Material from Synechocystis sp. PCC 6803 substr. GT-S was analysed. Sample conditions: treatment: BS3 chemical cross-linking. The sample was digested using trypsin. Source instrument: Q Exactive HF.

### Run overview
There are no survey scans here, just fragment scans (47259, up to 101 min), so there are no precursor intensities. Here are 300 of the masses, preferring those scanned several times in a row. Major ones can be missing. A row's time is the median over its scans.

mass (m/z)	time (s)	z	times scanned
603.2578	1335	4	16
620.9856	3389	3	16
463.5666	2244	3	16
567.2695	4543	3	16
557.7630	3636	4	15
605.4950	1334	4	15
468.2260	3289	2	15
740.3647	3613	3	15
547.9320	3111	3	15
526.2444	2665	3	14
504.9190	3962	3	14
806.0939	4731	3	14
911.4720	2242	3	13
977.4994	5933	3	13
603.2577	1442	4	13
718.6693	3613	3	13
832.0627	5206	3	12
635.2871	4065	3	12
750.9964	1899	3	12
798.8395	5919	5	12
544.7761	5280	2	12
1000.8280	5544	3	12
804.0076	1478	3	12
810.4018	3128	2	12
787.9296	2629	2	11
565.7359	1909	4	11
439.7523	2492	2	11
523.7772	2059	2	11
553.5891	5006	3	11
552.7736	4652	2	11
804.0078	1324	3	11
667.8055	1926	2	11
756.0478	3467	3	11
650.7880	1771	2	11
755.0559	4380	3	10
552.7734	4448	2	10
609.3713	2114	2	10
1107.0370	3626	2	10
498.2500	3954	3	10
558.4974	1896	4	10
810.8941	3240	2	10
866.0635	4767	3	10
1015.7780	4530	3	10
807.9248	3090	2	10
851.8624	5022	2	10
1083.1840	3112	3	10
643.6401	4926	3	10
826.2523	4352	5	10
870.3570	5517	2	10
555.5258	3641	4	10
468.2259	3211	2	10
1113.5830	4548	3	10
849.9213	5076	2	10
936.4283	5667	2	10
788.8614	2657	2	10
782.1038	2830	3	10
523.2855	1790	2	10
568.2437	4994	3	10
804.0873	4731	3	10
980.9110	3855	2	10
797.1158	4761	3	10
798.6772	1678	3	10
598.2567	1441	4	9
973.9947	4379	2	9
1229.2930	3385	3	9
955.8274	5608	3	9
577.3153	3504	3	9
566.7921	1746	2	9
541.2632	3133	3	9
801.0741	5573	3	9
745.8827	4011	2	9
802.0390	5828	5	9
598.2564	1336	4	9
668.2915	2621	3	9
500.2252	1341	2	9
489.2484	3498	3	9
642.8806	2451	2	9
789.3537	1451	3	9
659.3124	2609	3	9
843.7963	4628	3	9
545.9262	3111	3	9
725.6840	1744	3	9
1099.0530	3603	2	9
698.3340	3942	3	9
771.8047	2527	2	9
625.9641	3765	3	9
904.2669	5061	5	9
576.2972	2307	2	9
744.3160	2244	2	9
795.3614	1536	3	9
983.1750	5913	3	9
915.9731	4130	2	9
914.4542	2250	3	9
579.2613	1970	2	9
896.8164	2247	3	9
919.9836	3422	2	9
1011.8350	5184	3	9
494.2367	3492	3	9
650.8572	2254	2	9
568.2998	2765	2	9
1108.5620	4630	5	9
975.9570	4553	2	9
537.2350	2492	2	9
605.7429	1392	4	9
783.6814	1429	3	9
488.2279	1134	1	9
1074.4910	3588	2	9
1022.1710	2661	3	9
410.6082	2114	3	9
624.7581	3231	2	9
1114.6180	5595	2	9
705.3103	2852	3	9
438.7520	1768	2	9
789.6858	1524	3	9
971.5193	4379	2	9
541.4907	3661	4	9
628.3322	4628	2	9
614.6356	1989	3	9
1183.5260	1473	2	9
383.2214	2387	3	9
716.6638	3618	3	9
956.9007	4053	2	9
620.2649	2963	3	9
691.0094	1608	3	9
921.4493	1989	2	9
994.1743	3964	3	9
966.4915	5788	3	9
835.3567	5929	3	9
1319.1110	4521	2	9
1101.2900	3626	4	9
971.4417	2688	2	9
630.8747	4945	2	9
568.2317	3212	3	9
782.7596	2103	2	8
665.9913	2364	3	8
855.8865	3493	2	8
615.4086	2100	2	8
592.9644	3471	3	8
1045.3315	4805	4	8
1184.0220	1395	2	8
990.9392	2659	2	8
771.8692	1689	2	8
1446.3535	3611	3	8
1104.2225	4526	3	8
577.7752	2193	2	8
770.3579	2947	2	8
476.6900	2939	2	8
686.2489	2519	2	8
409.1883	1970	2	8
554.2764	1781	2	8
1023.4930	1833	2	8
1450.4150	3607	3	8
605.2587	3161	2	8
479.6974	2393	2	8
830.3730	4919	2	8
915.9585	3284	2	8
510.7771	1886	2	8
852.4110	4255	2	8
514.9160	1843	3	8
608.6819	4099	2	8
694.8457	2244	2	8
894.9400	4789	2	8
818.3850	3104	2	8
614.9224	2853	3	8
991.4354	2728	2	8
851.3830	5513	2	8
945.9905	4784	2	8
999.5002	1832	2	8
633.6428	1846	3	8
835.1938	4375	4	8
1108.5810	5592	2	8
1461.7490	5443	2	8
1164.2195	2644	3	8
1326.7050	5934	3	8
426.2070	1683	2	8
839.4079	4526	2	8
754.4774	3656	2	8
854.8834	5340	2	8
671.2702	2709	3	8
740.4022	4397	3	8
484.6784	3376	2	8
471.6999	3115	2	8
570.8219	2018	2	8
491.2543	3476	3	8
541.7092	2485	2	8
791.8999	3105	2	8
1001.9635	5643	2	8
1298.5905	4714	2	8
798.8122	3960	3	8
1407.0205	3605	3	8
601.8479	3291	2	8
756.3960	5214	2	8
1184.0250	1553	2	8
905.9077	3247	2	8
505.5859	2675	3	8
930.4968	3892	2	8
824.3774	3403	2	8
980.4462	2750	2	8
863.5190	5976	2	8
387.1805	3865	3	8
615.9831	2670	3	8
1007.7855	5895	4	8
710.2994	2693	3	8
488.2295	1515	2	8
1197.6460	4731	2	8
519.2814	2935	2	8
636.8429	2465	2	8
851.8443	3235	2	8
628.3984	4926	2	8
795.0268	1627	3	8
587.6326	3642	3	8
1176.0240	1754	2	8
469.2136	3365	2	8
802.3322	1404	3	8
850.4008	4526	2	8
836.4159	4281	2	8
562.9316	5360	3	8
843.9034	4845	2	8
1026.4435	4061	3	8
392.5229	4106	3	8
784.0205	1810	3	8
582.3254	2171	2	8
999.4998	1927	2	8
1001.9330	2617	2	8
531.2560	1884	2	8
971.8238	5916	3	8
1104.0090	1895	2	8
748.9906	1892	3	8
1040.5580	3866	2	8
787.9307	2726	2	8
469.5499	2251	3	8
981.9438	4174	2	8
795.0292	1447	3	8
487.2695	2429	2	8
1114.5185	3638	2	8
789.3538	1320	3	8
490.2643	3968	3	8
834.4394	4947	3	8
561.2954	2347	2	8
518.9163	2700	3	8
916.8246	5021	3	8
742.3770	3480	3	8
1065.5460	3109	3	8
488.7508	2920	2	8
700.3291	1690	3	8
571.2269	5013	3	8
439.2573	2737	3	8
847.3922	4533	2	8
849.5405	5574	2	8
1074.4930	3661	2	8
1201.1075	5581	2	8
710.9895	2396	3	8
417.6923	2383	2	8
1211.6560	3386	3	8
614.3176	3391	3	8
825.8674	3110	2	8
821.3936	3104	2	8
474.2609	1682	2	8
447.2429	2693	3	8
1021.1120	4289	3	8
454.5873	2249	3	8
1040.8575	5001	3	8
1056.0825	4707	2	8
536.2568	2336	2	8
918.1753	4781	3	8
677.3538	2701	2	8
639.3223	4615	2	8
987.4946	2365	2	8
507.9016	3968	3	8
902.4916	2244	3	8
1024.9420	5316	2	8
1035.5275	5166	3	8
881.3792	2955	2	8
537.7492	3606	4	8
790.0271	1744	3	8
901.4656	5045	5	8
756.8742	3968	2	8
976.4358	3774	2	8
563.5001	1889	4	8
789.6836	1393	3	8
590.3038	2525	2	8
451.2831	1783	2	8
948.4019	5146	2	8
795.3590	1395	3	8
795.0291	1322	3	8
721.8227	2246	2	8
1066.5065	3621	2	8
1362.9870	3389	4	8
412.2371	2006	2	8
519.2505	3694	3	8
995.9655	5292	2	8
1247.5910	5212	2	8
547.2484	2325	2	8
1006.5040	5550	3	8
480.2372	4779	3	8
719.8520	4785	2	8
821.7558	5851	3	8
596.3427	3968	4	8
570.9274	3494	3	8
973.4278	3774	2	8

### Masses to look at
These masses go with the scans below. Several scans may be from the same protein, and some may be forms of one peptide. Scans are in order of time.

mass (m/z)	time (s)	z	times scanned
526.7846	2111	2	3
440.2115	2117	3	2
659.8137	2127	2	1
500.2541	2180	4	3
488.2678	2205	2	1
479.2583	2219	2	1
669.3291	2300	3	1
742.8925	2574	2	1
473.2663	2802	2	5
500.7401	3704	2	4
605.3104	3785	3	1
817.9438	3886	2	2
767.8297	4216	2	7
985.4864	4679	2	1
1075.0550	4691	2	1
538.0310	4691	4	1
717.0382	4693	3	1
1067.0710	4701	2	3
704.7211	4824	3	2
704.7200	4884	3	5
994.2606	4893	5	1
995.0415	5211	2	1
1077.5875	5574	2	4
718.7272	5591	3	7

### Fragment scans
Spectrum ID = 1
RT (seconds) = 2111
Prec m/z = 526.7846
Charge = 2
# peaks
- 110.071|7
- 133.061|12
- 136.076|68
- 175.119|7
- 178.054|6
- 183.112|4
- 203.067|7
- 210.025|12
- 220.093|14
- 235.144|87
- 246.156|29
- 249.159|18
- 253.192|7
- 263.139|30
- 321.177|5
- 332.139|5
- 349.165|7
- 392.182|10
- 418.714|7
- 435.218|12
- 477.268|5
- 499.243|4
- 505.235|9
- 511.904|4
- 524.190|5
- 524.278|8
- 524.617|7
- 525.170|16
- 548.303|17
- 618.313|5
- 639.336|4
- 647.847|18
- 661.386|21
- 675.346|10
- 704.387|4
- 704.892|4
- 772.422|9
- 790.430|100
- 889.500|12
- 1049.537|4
Interpretation: YVEIINSSK
Reliability: 99%
From: ATP synthase subunit alpha (atpA, P27179)
Peak labels:
136.076  immonium Y
235.144  a2+
263.139  b2+
321.177  y3+
392.182  b3+
435.218  y4+
548.303  y5+
661.386  y6+
772.422  y7-H2O+
790.430  y7+
889.500  y8+

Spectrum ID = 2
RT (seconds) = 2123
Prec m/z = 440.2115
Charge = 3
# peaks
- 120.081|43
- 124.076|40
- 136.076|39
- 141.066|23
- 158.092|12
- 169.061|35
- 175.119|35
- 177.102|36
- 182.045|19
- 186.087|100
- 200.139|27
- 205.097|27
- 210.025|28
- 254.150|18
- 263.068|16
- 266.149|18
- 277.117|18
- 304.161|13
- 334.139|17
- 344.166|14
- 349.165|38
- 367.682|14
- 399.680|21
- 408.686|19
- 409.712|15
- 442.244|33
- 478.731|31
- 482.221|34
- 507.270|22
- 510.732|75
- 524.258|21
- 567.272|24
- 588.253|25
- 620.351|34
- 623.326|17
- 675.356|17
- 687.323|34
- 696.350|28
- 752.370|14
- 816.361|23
Interpretation: ANIGFEVM(+15.99)HER
Reliability: 99%
From: Photosystem II protein D1 2 (psbA2, P16033) (or a close relative)
Peak labels:
120.081  immonium F
158.092  a2+
169.061  b2-NH3+
175.119  y1+
177.102  internal-GF-CO
186.087  b2+
205.097  internal-GF
277.117  internal-FE
304.161  y2+
334.139  internal-GFE
344.166  y5++
399.680  y6-H2O++
408.686  y6++
478.731  y8-CH4SO++
482.221  y7++
510.732  y8++
524.258  y4-CH4SO+
567.272  y9++
588.253  y4+
623.326  y5-CH4SO+
687.323  y5+
752.370  y6-CH4SO+
816.361  y6+

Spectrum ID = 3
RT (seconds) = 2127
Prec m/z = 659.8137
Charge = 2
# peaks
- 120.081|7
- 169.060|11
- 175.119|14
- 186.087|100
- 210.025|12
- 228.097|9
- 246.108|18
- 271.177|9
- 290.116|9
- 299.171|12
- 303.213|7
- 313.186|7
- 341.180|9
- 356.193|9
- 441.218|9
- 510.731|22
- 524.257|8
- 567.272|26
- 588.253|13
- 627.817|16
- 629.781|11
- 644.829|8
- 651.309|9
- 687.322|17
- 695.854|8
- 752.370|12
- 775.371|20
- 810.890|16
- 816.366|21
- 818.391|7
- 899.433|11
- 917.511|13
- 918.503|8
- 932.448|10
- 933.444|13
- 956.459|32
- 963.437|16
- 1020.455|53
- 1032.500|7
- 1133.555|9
Same neutral mass as scan 2, at another charge and at about the same time. Recurring here: scan 2's b2+, y1+, y4+, y5+, y6+, y8++ and y9++.
Interpretation: ANIGFEVM(+15.99)HER
Reliability: 99%
From: Photosystem II protein D1 2 (psbA2, P16033) (or a close relative)
Peak labels:
120.081  immonium F
169.060  b2-NH3+
175.119  y1+
186.087  b2+
271.177  a3+
299.171  b3+
356.193  b4+
441.218  y3+
510.731  y8++
524.257  y4-CH4SO+
567.272  y9++
588.253  y4+
627.817  precursor-CH4SO++
687.322  y5+
752.370  y6-CH4SO+
816.366  y6+
899.433  y7-CH4SO+
956.459  y8-CH4SO+
963.437  y7+
1020.455  y8+

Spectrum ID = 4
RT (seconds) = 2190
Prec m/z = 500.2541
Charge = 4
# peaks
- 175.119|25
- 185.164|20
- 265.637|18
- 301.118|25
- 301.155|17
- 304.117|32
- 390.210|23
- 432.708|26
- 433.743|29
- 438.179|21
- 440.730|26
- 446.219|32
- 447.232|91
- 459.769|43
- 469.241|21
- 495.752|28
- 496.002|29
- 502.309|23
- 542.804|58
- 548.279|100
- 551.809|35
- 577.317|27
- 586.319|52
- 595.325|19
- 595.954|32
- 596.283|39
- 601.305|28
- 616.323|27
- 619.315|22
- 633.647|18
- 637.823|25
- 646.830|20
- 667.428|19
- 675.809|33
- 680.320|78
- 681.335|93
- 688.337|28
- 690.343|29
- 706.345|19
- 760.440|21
Interpretation: no peptide assigned

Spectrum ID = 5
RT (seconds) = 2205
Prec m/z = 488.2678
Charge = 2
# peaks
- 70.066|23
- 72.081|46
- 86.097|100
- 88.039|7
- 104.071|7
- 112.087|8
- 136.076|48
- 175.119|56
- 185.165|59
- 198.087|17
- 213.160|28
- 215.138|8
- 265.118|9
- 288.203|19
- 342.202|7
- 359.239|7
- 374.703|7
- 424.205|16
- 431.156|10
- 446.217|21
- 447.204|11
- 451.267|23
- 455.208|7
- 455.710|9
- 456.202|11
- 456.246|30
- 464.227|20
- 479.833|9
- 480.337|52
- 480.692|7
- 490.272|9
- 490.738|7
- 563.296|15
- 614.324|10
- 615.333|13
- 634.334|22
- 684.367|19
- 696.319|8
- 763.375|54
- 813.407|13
Interpretation: VLEAVGMTR
Reliability: 99%
From: Carboxyaminopropylagmatine dehydrogenase (slr0049, Q55131)
Peak labels:
72.081  immonium V
86.097  immonium L/I
112.087  immonium R-NH3
175.119  y1+
185.165  a2+
213.160  b2+
342.202  b3+
446.217  y4-H2O+
447.204  y4-NH3+
464.227  y4+
563.296  y5+
634.334  y6+
763.375  y7+

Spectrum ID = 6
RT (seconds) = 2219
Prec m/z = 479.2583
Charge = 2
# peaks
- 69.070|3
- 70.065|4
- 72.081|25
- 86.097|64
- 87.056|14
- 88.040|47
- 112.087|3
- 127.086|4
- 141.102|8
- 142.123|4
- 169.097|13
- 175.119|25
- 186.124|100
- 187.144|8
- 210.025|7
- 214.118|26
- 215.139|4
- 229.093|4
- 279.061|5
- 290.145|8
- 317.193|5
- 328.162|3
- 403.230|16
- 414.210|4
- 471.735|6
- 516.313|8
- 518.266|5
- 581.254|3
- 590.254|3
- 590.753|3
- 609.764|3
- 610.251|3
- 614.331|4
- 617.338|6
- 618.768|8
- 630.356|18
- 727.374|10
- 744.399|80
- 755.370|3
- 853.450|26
Interpretation: NVNNLLDR
Reliability: 99%
From: Photosystem I P700 chlorophyll a apoprotein A1 (psaA, P29254)
Peak labels:
72.081  immonium V
86.097  immonium L/I
87.056  a1+
88.040  immonium D
112.087  immonium R-NH3
175.119  y1+
186.124  a2+
214.118  b2+
229.093  internal-NN
290.145  y2+
328.162  b3+
403.230  y3+
516.313  y4+
630.356  y5+
727.374  y6-NH3+
744.399  y6+

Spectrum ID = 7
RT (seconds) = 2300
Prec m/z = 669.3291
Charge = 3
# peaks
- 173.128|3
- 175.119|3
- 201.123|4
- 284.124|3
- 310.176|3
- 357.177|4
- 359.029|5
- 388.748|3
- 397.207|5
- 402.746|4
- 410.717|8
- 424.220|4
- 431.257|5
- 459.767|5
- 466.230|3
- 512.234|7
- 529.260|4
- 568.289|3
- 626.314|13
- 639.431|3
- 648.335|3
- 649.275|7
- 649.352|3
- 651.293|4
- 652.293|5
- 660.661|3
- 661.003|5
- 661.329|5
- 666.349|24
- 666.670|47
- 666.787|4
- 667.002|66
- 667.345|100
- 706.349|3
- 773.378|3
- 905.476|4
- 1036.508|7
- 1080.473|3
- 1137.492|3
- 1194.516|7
Interpretation: unknown

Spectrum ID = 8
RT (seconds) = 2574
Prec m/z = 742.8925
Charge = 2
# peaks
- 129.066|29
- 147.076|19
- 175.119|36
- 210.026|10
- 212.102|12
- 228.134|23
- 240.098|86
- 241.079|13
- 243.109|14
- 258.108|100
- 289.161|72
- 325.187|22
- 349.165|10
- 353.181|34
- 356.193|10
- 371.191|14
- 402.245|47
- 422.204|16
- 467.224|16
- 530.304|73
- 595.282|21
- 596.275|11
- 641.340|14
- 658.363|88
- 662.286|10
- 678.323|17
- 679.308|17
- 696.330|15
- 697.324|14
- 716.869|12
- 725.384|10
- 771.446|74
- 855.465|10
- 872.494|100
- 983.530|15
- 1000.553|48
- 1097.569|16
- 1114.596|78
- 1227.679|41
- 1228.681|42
Interpretation: EQLNQTLQQINR
Reliability: 99%
From: Phycobilisome 32.1 kDa linker polypeptide, phycocyanin-associated, rod 1 (cpcC1, P73203)
Peak labels:
175.119  y1+
228.134  internal-LN
240.098  b2-H2O+
241.079  b2-NH3+
243.109  internal-NQ
258.108  b2+
289.161  y2+
353.181  b3-H2O+
356.193  internal-QLN
371.191  b3+
402.245  y3+
467.224  b4-H2O+
530.304  y4+
595.282  b5-H2O+
641.340  y5-NH3+
658.363  y5+
696.330  b6-H2O+
771.446  y6+
855.465  y7-NH3+
872.494  y7+
983.530  y8-NH3+
1000.553  y8+
1097.569  y9-NH3+
1114.596  y9+
1227.679  y10+
1228.681  y10+ isotope

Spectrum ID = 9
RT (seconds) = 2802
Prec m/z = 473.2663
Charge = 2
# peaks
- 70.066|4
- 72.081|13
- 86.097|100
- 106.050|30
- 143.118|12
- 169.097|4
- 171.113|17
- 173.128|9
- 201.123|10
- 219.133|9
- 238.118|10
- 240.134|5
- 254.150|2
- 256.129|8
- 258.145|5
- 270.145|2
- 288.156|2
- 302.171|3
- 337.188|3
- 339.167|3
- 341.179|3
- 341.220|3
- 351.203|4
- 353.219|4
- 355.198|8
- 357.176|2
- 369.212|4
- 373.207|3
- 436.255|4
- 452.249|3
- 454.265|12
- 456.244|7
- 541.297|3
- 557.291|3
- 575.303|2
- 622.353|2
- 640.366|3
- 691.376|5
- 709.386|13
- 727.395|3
Interpretation: VASITPASLS
Reliability: 99%
From: Phycobilisome 32.1 kDa linker polypeptide, phycocyanin-associated, rod 1 (cpcC1, P73203)
Peak labels:
70.066  immonium P
72.081  immonium V
86.097  immonium L/I
106.050  y1+
143.118  a2+
169.097  internal-PA
171.113  b2+
201.123  y2-H2O+
219.133  y2+
238.118  internal-PAS-H2O
240.134  b3-H2O+
256.129  internal-PAS
258.145  b3+
270.145  internal-TPA
288.156  y3-H2O+
302.171  internal-SIT
353.219  b4-H2O+
357.176  internal-TPAS
369.212  internal-PASL
373.207  internal-ASIT
454.265  b5-H2O+
456.244  y5-H2O+
557.291  y6-H2O+
575.303  y6+
622.353  b7-H2O+
640.366  b7+
709.386  b8-H2O+
727.395  b8+

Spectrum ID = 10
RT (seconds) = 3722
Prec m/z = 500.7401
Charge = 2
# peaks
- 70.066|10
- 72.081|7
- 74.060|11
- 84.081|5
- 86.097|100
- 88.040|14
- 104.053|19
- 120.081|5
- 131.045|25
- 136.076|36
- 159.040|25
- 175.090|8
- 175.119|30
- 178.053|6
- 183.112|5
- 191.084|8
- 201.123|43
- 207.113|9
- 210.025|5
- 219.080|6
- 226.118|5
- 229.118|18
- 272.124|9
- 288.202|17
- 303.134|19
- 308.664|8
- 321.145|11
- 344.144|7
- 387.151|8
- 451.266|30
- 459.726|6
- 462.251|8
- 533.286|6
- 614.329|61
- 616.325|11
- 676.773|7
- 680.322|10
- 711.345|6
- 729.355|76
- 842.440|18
Interpretation: SLFESFDR
Reliability: 25%
Could also be: something else (75%)
From: Slr1398 protein (slr1398, P73190), if the peptide is right
Peak labels:
86.097  immonium L/I
88.040  immonium D
120.081  immonium F
175.119  y1+
183.112  b2-H2O+
201.123  b2+
711.345  b6+

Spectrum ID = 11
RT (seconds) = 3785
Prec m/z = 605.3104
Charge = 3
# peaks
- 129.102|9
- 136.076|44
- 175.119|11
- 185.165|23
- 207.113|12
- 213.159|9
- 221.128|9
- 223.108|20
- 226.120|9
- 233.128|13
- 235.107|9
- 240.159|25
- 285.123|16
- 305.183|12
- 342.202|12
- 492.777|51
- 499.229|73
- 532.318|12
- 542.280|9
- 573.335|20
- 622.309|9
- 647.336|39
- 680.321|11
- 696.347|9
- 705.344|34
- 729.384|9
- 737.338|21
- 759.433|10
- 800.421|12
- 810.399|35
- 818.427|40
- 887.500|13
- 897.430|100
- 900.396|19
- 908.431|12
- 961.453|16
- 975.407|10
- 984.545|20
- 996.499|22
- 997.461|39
Interpretation: KMGMLVEKSNLGFGM(+15.99)R
Reliability: 55%
Could also be: something else (45%)
From: Peroxiredoxin sll1621 (sll1621, P73728), if the peptide is right
Peak labels:
175.119  y1+
696.347  y6+
810.399  y7+
897.430  y8+

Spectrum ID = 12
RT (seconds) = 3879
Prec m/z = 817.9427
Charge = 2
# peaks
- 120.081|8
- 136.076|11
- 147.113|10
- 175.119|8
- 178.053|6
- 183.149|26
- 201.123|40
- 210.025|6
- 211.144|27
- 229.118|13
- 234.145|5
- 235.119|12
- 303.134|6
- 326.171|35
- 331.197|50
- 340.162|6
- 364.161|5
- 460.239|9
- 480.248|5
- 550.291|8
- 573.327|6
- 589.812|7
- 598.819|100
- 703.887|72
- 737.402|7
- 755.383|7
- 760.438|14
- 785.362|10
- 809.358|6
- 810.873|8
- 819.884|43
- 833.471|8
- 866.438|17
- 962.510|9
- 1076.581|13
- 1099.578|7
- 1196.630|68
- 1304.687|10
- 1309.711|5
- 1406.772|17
Interpretation: DIPLPHEFILEPSK
Reliability: 99%
From: Photosystem I P700 chlorophyll a apoprotein A1 (psaA, P29254)
Peak labels:
120.081  immonium F
147.113  y1+
183.149  internal-IP-CO
201.123  a2+
211.144  internal-IP
229.118  b2+
234.145  y2+
235.119  internal-PH
326.171  b3+
331.197  y3+
364.161  internal-PHE
460.239  y4+
550.291  y9++
573.327  y5+
589.812  y10-H2O++
598.819  y10++
703.887  y12++
737.402  internal-PHEFIL
833.471  y7+
962.510  y8+
1099.578  y9+
1196.630  y10+
1304.687  b11+
1309.711  y11+
1406.772  y12+

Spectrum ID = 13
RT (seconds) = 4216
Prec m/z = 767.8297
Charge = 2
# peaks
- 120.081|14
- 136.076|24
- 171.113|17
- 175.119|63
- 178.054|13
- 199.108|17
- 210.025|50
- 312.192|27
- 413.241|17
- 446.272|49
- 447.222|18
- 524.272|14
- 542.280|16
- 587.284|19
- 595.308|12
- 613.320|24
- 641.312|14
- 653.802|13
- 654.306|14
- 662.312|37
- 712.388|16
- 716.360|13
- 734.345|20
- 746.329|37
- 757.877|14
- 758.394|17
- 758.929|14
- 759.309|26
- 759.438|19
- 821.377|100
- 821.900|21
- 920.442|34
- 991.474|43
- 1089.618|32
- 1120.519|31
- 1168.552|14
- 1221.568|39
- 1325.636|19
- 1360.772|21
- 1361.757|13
Interpretation: not identified

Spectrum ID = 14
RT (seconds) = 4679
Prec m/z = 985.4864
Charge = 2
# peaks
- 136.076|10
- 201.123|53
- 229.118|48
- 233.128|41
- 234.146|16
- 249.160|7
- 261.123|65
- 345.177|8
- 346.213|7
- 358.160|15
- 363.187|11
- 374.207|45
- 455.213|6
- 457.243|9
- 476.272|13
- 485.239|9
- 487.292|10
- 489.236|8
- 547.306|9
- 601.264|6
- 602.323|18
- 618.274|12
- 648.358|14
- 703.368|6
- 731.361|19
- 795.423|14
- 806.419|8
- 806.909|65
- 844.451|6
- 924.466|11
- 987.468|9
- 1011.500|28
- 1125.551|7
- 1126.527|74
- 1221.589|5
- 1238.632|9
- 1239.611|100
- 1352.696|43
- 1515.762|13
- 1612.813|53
Interpretation: unidentified

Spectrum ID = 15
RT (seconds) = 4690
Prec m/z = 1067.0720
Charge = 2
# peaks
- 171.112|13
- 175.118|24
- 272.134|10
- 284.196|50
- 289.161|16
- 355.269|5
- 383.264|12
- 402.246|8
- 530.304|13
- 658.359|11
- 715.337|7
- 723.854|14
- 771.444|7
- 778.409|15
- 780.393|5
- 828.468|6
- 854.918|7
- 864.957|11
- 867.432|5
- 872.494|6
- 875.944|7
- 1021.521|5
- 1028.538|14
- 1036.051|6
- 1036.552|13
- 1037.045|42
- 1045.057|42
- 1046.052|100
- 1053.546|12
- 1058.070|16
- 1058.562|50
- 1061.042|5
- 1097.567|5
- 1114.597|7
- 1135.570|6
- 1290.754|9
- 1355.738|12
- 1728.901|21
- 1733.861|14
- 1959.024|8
Compared with scan 8, this peptide measures about 648.36 Da heavier. Shared peaks include scan 8's y1+, y2+, y3+, y4+, y5+, y6+, y7+ and y9+.
Interpretation: AVIVPFEQLNQTLQQINR with a sodium ion in place of a proton (+21.982 Da); the site is not settled
Reliability: 90%
From: Phycobilisome 32.1 kDa linker polypeptide, phycocyanin-associated, rod 1 (cpcC1, P73203)
Peak labels:
171.112  b2+
175.118  y1+
272.134  y2-NH3+
284.196  b3+
289.161  y2+
355.269  a4+
383.264  b4+
402.246  y3+
530.304  y4+
658.359  y5+
771.444  y6+
778.409  b7+
867.432  y14-NH3++
872.494  y7+
875.944  y14++
1058.070  precursor-H2O++
1058.562  precursor-NH3++
1097.567  y9-NH3+
1114.597  y9+
1355.738  y11+
1733.861  y14-NH3+
1959.024  b17+

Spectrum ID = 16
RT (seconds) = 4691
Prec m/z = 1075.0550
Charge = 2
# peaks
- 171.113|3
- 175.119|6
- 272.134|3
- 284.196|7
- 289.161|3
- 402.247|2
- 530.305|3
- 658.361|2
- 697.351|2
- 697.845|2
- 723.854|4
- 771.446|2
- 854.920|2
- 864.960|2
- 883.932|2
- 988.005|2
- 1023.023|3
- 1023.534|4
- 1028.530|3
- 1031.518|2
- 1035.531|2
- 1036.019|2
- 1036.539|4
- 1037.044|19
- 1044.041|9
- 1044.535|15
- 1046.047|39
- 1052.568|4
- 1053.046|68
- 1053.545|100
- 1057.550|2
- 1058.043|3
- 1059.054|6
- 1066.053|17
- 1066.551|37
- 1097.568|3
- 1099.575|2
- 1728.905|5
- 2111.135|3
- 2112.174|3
Against scan 15, the neutral mass is about 15.97 Da heavier. Recurring here: that scan's b2+, b3+, y1+, y2+, y3+, y4+, y5+ and y6+. Moved by the same mass, divided by the ion's charge: scan 15's y14++ to 883.932.
Interpretation: AVIVPFEQLNQTLQQINR and a calcium ion in place of two protons (+37.947 Da), position not fixed by the fragments
Reliability: 75%
Could also be: something else (25%)
From: Phycobilisome 32.1 kDa linker polypeptide, phycocyanin-associated, rod 1 (cpcC1, P73203), if the peptide is right
Peak labels:
171.113  b2+
175.119  y1+
272.134  y2-NH3+
284.196  b3+
289.161  y2+
402.247  y3+
530.305  y4+
658.361  y5+
771.446  y6+
883.932  y14++
1066.053  precursor-H2O++
1066.551  precursor-NH3++
1097.568  y9-NH3+

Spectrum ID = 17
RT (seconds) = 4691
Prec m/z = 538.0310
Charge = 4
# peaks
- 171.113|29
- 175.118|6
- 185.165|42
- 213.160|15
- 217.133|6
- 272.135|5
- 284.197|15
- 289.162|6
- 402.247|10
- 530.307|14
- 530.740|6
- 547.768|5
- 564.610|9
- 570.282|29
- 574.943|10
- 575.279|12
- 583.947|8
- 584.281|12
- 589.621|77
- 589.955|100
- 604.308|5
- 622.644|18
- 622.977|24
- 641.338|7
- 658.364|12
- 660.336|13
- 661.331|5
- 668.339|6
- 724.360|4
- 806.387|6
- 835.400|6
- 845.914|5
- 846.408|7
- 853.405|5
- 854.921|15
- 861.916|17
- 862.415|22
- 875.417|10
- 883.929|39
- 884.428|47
Relative to scan 15, this peptide measures about 15.97 Da heavier. The peaks in common include scan 15's b2+, b3+, y1+, y2+, y3+, y4+ and y5+. Moved by the same mass, divided by the ion's charge: scan 15's y14++ to 883.929.
Interpretation: AVIVPFEQLNQTLQQINR + a calcium ion in place of two protons (+37.947 Da) (site open)
Reliability: 90%
From: Phycobilisome 32.1 kDa linker polypeptide, phycocyanin-associated, rod 1 (cpcC1, P73203)
Peak labels:
171.113  b2+
175.118  y1+
272.135  y2-NH3+
284.197  b3+
289.162  y2+
402.247  y3+
530.307  y4+
641.338  y5-NH3+
658.364  y5+
835.400  y13++
875.417  y14-NH3++
883.929  y14++
884.428  y14++ isotope

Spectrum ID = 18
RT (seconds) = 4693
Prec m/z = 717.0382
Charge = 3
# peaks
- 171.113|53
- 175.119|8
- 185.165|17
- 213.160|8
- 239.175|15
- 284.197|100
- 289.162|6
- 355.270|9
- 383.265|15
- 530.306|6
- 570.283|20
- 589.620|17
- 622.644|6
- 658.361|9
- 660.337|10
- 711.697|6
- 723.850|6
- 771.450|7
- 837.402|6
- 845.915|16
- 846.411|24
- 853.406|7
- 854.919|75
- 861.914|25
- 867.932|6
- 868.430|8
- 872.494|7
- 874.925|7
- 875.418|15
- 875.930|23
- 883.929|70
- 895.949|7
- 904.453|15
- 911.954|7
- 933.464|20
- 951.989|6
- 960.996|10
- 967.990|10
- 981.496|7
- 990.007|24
The same neutral mass as scan 17, at another charge and at about the same time. The peaks in common include that scan's b2+, b3+, y1+, y2+, y4+, y5+ and y14++.
Interpretation: AVIVPFEQLNQTLQQINR plus a calcium ion in place of two protons (+37.947 Da), site not determined
Reliability: 90%
From: Phycobilisome 32.1 kDa linker polypeptide, phycocyanin-associated, rod 1 (cpcC1, P73203)
Peak labels:
171.113  b2+
175.119  y1+
185.165  internal-VI-CO
213.160  internal-VI
284.197  b3+
289.162  y2+
355.270  a4+
383.265  b4+
530.306  y4+
622.644  y15+++
658.361  y5+
660.337  y16+++
771.450  y6+
872.494  y7+
874.925  y14-H2O++
875.418  y14-NH3++
883.929  y14++
933.464  y15++
981.496  y16-NH3++
990.007  y16++

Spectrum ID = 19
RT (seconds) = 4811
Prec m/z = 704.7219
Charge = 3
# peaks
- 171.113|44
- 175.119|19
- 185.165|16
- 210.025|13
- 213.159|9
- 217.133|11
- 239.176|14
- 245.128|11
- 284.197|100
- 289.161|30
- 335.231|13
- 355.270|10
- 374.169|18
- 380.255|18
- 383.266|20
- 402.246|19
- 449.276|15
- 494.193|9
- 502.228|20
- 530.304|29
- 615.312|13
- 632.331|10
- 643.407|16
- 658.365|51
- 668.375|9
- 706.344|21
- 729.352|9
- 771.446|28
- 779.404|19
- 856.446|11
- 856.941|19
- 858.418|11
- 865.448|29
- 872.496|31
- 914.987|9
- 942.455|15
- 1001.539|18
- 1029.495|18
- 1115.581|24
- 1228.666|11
Relative to scan 15, this peptide measures about 20.99 Da lighter. Shared peaks include scan 15's b4+, y1+, y2+, y3+, y4+, y5+, y6+ and y7+. Shifted by that mass, divided by the ion's charge: that scan's y14++ to 865.448.
Interpretation: AVIVPFEQLNQ(+0.98)TLQQINR
Reliability: 90%
Could also be: AVIVPFEQLN(+0.98)QTLQQINR (10%)
Too few site-determining ions to place the modification firmly.
From: Phycobilisome 32.1 kDa linker polypeptide, phycocyanin-associated, rod 1 (cpcC1, P73203)
Peak labels (top candidate):
171.113  b2+
175.119  y1+
185.165  internal-VI-CO
213.159  internal-VI
217.133  internal-PF-CO
245.128  internal-PF
284.197  b3+
289.161  y2+
355.270  a4+
374.169  internal-PFE
383.266  b4+
402.246  y3+
502.228  internal-PFEQ
530.304  y4+
615.312  internal-PFEQL
658.365  y5+
771.446  y6+
856.446  y14-H2O++
856.941  y14-NH3++
865.448  y14++
872.496  y7+
914.987  y15++
1001.539  y8+
1115.581  y9+
1228.666  y10+

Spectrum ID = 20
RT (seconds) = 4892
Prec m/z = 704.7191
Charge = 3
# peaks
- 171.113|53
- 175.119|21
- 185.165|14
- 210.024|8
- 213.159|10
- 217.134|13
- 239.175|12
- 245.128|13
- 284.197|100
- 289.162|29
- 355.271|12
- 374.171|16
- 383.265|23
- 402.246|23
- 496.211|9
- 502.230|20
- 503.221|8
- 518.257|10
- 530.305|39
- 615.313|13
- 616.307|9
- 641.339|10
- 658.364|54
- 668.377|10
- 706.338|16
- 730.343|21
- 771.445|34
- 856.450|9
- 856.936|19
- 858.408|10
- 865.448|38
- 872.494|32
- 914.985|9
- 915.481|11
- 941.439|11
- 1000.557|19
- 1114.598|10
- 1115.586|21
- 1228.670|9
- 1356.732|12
The same precursor as scan 19. A modification may sit on another residue here, which would move the fragments between the two sites. Recurring here: that scan's y4+, y5+, y6+, y7+, y9+, y10+, y14++ and y15++.
Interpretation: AVIVPFEQLN(+0.98)QTLQQINR
Reliability: 90%
Could also be: AVIVPFEQ(+0.98)LNQTLQQINR (5%)
Too few site-determining ions to place the modification firmly.
From: Phycobilisome 32.1 kDa linker polypeptide, phycocyanin-associated, rod 1 (cpcC1, P73203)
Peak labels (top candidate):
171.113  b2+
175.119  y1+
185.165  internal-VI-CO
213.159  internal-VI
217.134  internal-PF-CO
245.128  internal-PF
284.197  b3+
289.162  y2+
355.271  a4+
374.171  internal-PFE
383.265  b4+
402.246  y3+
502.230  internal-PFEQ
530.305  y4+
615.313  internal-PFEQL
641.339  y5-NH3+
658.364  y5+
730.343  internal-PFEQLN(+0.98)
771.445  y6+
856.450  y14-H2O++
856.936  y14-NH3++
865.448  y14++
872.494  y7+
914.985  y15++
915.481  y15++ isotope
1000.557  y8+
1115.586  y9+
1228.670  y10+
1356.732  y11+

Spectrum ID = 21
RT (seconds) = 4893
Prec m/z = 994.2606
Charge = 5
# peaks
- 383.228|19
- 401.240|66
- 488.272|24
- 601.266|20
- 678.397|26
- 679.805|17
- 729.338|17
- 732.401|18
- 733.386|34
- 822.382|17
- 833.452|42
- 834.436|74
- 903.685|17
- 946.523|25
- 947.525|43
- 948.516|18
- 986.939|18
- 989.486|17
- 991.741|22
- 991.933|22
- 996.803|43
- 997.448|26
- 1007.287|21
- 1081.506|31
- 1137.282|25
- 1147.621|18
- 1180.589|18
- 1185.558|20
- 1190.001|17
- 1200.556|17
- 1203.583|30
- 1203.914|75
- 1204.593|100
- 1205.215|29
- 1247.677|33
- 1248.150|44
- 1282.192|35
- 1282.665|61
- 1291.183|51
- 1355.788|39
Interpretation: no confident match

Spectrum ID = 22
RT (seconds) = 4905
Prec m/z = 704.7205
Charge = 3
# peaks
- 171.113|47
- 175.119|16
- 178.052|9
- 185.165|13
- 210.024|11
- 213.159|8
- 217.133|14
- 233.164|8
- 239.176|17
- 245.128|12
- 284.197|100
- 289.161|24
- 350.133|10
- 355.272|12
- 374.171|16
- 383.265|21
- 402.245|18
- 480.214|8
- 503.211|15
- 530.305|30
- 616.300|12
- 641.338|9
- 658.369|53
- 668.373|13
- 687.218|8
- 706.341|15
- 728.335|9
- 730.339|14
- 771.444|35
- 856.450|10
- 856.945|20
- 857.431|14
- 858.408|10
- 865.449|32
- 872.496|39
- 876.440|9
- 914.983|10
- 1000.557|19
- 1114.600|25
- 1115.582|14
Same precursor as scan 19, but 2 min later. A modification may sit on another residue here, which would move the fragments between the two sites. Shared peaks include that scan's y3+, y4+, y5+, y6+, y7+, y9+, y14++ and y15++.
Interpretation: AVIVPFEQLN(+0.98)QTLQQINR
Reliability: 65%
Could also be: AVIVPFEQ(+0.98)LNQTLQQINR (30%)
Too few site-determining ions to place the modification firmly.
From: Phycobilisome 32.1 kDa linker polypeptide, phycocyanin-associated, rod 1 (cpcC1, P73203)
Peak labels (top candidate):
171.113  b2+
175.119  y1+
185.165  internal-VI-CO
213.159  internal-VI
217.133  internal-PF-CO
245.128  internal-PF
284.197  b3+
289.161  y2+
355.272  a4+
374.171  internal-PFE
383.265  b4+
402.245  y3+
530.305  y4+
641.338  y5-NH3+
658.369  y5+
730.339  internal-PFEQLN(+0.98)
771.444  y6+
856.450  y14-H2O++
865.449  y14++
872.496  y7+
914.983  y15++
1000.557  y8+
1115.582  y9+

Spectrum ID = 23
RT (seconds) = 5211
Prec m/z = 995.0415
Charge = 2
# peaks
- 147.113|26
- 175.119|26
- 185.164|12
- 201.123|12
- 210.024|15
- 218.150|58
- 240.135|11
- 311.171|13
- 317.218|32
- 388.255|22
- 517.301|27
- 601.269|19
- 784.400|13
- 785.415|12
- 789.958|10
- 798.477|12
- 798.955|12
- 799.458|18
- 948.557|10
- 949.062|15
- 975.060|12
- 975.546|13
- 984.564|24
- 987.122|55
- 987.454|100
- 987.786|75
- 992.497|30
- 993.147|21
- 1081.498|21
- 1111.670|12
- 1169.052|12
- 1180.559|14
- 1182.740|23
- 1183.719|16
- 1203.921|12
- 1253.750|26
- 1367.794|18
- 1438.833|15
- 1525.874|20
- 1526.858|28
Interpretation: no confident match

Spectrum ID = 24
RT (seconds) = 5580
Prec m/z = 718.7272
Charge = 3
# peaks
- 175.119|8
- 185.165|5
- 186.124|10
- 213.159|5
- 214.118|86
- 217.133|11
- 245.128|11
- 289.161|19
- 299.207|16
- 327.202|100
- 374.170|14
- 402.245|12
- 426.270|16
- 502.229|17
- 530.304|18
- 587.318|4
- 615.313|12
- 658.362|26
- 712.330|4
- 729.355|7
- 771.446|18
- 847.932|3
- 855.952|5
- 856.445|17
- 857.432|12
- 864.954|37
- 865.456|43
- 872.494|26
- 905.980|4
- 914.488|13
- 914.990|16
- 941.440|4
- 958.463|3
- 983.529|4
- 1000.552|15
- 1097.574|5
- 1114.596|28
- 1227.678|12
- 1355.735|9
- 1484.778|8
Against scan 17, the neutral mass is about 5.06 Da heavier. Recurring here: that scan's y1+, y2+, y3+, y4+ and y5+.
Interpretation: (+43.01)-AVIVPFEQLNQTLQQINR
Reliability: 85%
Could also be: something else (15%)
From: Phycobilisome 32.1 kDa linker polypeptide, phycocyanin-associated, rod 1 (cpcC1, P73203)
Peak labels:
175.119  y1+
185.165  internal-VI-CO
186.124  a2+
213.159  internal-VI
214.118  b2+
217.133  internal-PF-CO
245.128  internal-PF
289.161  y2+
299.207  a3+
327.202  b3+
374.170  internal-PFE
402.245  y3+
426.270  b4+
502.229  internal-PFEQ
530.304  y4+
615.313  internal-PFEQL
658.362  y5+
729.355  internal-PFEQLN
771.446  y6+
855.952  y14-H2O++
856.445  y14-NH3++
864.954  y14++
865.456  y14++ isotope
872.494  y7+
905.980  y15-NH3++
914.488  y15++
914.990  y15++ isotope
983.529  y8-NH3+
1000.552  y8+
1097.574  y9-NH3+
1114.596  y9+
1227.678  y10+
1355.735  y11+
1484.778  y12+

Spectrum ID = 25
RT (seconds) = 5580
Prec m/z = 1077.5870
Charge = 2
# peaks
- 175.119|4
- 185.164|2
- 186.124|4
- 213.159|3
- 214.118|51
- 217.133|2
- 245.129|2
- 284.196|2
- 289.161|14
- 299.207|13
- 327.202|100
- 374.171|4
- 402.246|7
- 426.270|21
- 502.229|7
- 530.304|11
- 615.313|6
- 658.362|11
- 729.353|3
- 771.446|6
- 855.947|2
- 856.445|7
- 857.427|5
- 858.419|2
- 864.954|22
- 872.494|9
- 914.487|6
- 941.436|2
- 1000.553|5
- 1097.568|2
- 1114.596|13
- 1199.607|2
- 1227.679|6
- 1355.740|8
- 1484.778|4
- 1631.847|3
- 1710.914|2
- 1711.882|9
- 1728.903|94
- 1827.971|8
Same neutral mass as scan 24, in a different charge state and at about the same time. Recurring here: that scan's y7+, y8+, y9+, y10+, y11+, y12+, y14++ and y15++.
Interpretation: (+43.01)-AVIVPFEQLNQTLQQINR
Reliability: 85%
Could also be: something else (15%)
From: Phycobilisome 32.1 kDa linker polypeptide, phycocyanin-associated, rod 1 (cpcC1, P73203)
Peak labels:
175.119  y1+
185.164  internal-VI-CO
186.124  a2+
213.159  internal-VI
214.118  b2+
217.133  internal-PF-CO
245.129  internal-PF
289.161  y2+
299.207  a3+
327.202  b3+
374.171  internal-PFE
402.246  y3+
426.270  b4+
502.229  internal-PFEQ
530.304  y4+
615.313  internal-PFEQL
658.362  y5+
729.353  internal-PFEQLN
771.446  y6+
855.947  y14-H2O++
856.445  y14-NH3++
864.954  y14++
872.494  y7+
914.487  y15++
1000.553  y8+
1097.568  y9-NH3+
1114.596  y9+
1227.679  y10+
1355.740  y11+
1484.778  y12+
1631.847  y13+
1711.882  y14-NH3+
1728.903  y14+
1827.971  y15+

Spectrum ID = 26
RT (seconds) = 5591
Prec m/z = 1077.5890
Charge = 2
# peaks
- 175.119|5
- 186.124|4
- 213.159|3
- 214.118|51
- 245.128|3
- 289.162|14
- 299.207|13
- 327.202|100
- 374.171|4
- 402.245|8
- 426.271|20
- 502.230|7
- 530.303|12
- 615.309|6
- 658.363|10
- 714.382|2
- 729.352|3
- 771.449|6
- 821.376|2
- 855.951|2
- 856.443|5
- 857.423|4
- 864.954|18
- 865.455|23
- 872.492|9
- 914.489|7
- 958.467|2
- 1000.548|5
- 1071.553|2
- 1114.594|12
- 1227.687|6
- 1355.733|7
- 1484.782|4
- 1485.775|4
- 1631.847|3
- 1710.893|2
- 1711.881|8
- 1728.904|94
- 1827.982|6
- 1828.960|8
Same neutral mass as scan 24, in a different charge state and at about the same time. Recurring here: that scan's y7+, y8+, y9+, y10+, y11+, y12+, y14++ and y15++.
Interpretation: (+43.01)-AVIVPFEQLNQTLQQINR
Reliability: 85%
Could also be: something else (15%)
From: Phycobilisome 32.1 kDa linker polypeptide, phycocyanin-associated, rod 1 (cpcC1, P73203)
Peak labels:
175.119  y1+
186.124  a2+
213.159  internal-VI
214.118  b2+
245.128  internal-PF
289.162  y2+
299.207  a3+
327.202  b3+
374.171  internal-PFE
402.245  y3+
426.271  b4+
502.230  internal-PFEQ
530.303  y4+
615.309  internal-PFEQL
658.363  y5+
729.352  internal-PFEQLN
771.449  y6+
855.951  y14-H2O++
856.443  y14-NH3++
864.954  y14++
865.455  y14++ isotope
872.492  y7+
914.489  y15++
1000.548  y8+
1114.594  y9+
1227.687  y10+
1355.733  y11+
1484.782  y12+
1485.775  y12+ isotope
1631.847  y13+
1710.893  y14-H2O+
1711.881  y14-NH3+
1728.904  y14+
1827.982  y15+

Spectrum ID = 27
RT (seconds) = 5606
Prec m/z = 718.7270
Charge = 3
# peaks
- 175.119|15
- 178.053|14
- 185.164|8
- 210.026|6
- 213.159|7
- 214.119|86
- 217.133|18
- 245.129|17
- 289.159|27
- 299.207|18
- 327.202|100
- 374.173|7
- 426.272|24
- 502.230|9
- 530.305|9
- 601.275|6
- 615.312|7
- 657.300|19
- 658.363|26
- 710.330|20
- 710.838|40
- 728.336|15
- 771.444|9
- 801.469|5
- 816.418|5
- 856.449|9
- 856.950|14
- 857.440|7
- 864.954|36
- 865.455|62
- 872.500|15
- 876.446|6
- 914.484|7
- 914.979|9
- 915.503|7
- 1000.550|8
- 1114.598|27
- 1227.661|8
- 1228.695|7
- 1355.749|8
Same neutral mass as scan 25, in a different charge state and at about the same time. The peaks in common include scan 25's y6+, y7+, y8+, y9+, y10+, y11+, y14++ and y15++.
Interpretation: (+43.01)-AVIVPFEQLNQTLQQINR
Reliability: 85%
Could also be: something else (15%)
From: Phycobilisome 32.1 kDa linker polypeptide, phycocyanin-associated, rod 1 (cpcC1, P73203)
Peak labels:
175.119  y1+
185.164  internal-VI-CO
213.159  internal-VI
214.119  b2+
217.133  internal-PF-CO
245.129  internal-PF
289.159  y2+
299.207  a3+
327.202  b3+
374.173  internal-PFE
426.272  b4+
502.230  internal-PFEQ
530.305  y4+
615.312  internal-PFEQL
658.363  y5+
771.444  y6+
816.418  y13++
856.449  y14-NH3++
856.950  y14-NH3++ isotope
864.954  y14++
865.455  y14++ isotope
872.500  y7+
914.484  y15++
914.979  y15++ isotope
1000.550  y8+
1114.598  y9+
1227.661  y10+
1355.749  y11+

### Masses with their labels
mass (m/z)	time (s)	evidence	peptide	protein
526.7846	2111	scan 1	YVEIINSSK	atpA
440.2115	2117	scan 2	ANIGFEVM(+15.99)HER	psbA2 (or a close relative)
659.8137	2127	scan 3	ANIGFEVM(+15.99)HER	psbA2 (or a close relative)
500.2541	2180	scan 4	unassigned	-
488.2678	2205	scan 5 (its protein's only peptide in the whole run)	VLEAVGMTR	slr0049 (rests on one peptide)
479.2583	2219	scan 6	NVNNLLDR	psaA
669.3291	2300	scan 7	unassigned	-
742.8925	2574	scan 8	EQLNQTLQQINR	cpcC1
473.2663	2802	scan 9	VASITPASLS	cpcC1
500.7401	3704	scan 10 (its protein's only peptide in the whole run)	SLFESFDR (only a guess)	Slr1398 protein (P73190), if the peptide is right (rests on one peptide)
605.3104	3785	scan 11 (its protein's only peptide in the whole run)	KMGMLVEKSNLGFGM(+15.99)R (uncertain)	sll1621, if the peptide is right (rests on one peptide)
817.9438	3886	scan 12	DIPLPHEFILEPSK	psaA
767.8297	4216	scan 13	unassigned	-
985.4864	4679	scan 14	unassigned	-
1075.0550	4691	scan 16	AVIVPFEQLNQTLQQINR with a calcium ion in place of two protons (+37.947 Da) (unlocalised) (uncertain)	cpcC1, if the peptide is right
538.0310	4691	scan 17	AVIVPFEQLNQTLQQINR plus a calcium ion in place of two protons (+37.947 Da), site not determined	cpcC1
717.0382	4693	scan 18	AVIVPFEQLNQTLQQINR and a calcium ion in place of two protons (+37.947 Da), position not fixed by the fragments	cpcC1
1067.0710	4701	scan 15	AVIVPFEQLNQTLQQINR + a sodium ion in place of a proton (+21.982 Da) (site open)	cpcC1
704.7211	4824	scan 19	AVIVPFEQLNQ(+0.98)TLQQINR (site uncertain)	cpcC1
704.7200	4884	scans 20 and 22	AVIVPFEQLN(+0.98)QTLQQINR (site uncertain)	cpcC1
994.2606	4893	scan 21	unassigned	-
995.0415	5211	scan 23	unassigned	-
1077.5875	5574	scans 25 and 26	(+43.01)-AVIVPFEQLNQTLQQINR	cpcC1
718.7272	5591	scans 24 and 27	(+43.01)-AVIVPFEQLNQTLQQINR	cpcC1

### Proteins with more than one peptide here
- Scans 6 and 12: 2 peptides of Photosystem I P700 chlorophyll a apoprotein A1 (psaA, P29254). These scans cover residues 235-248 and 421-428 of its 751 residues.
- Scans 8, 9, 15, 17, 18, 19, 20, 22, 24, 25, 26 and 27: 3 peptides of Phycobilisome 32.1 kDa linker polypeptide, phycocyanin-associated, rod 1 (cpcC1, P73203). These scans cover residues 260-277 and 282-291 of its 291 residues. Scan 16 may belong here too.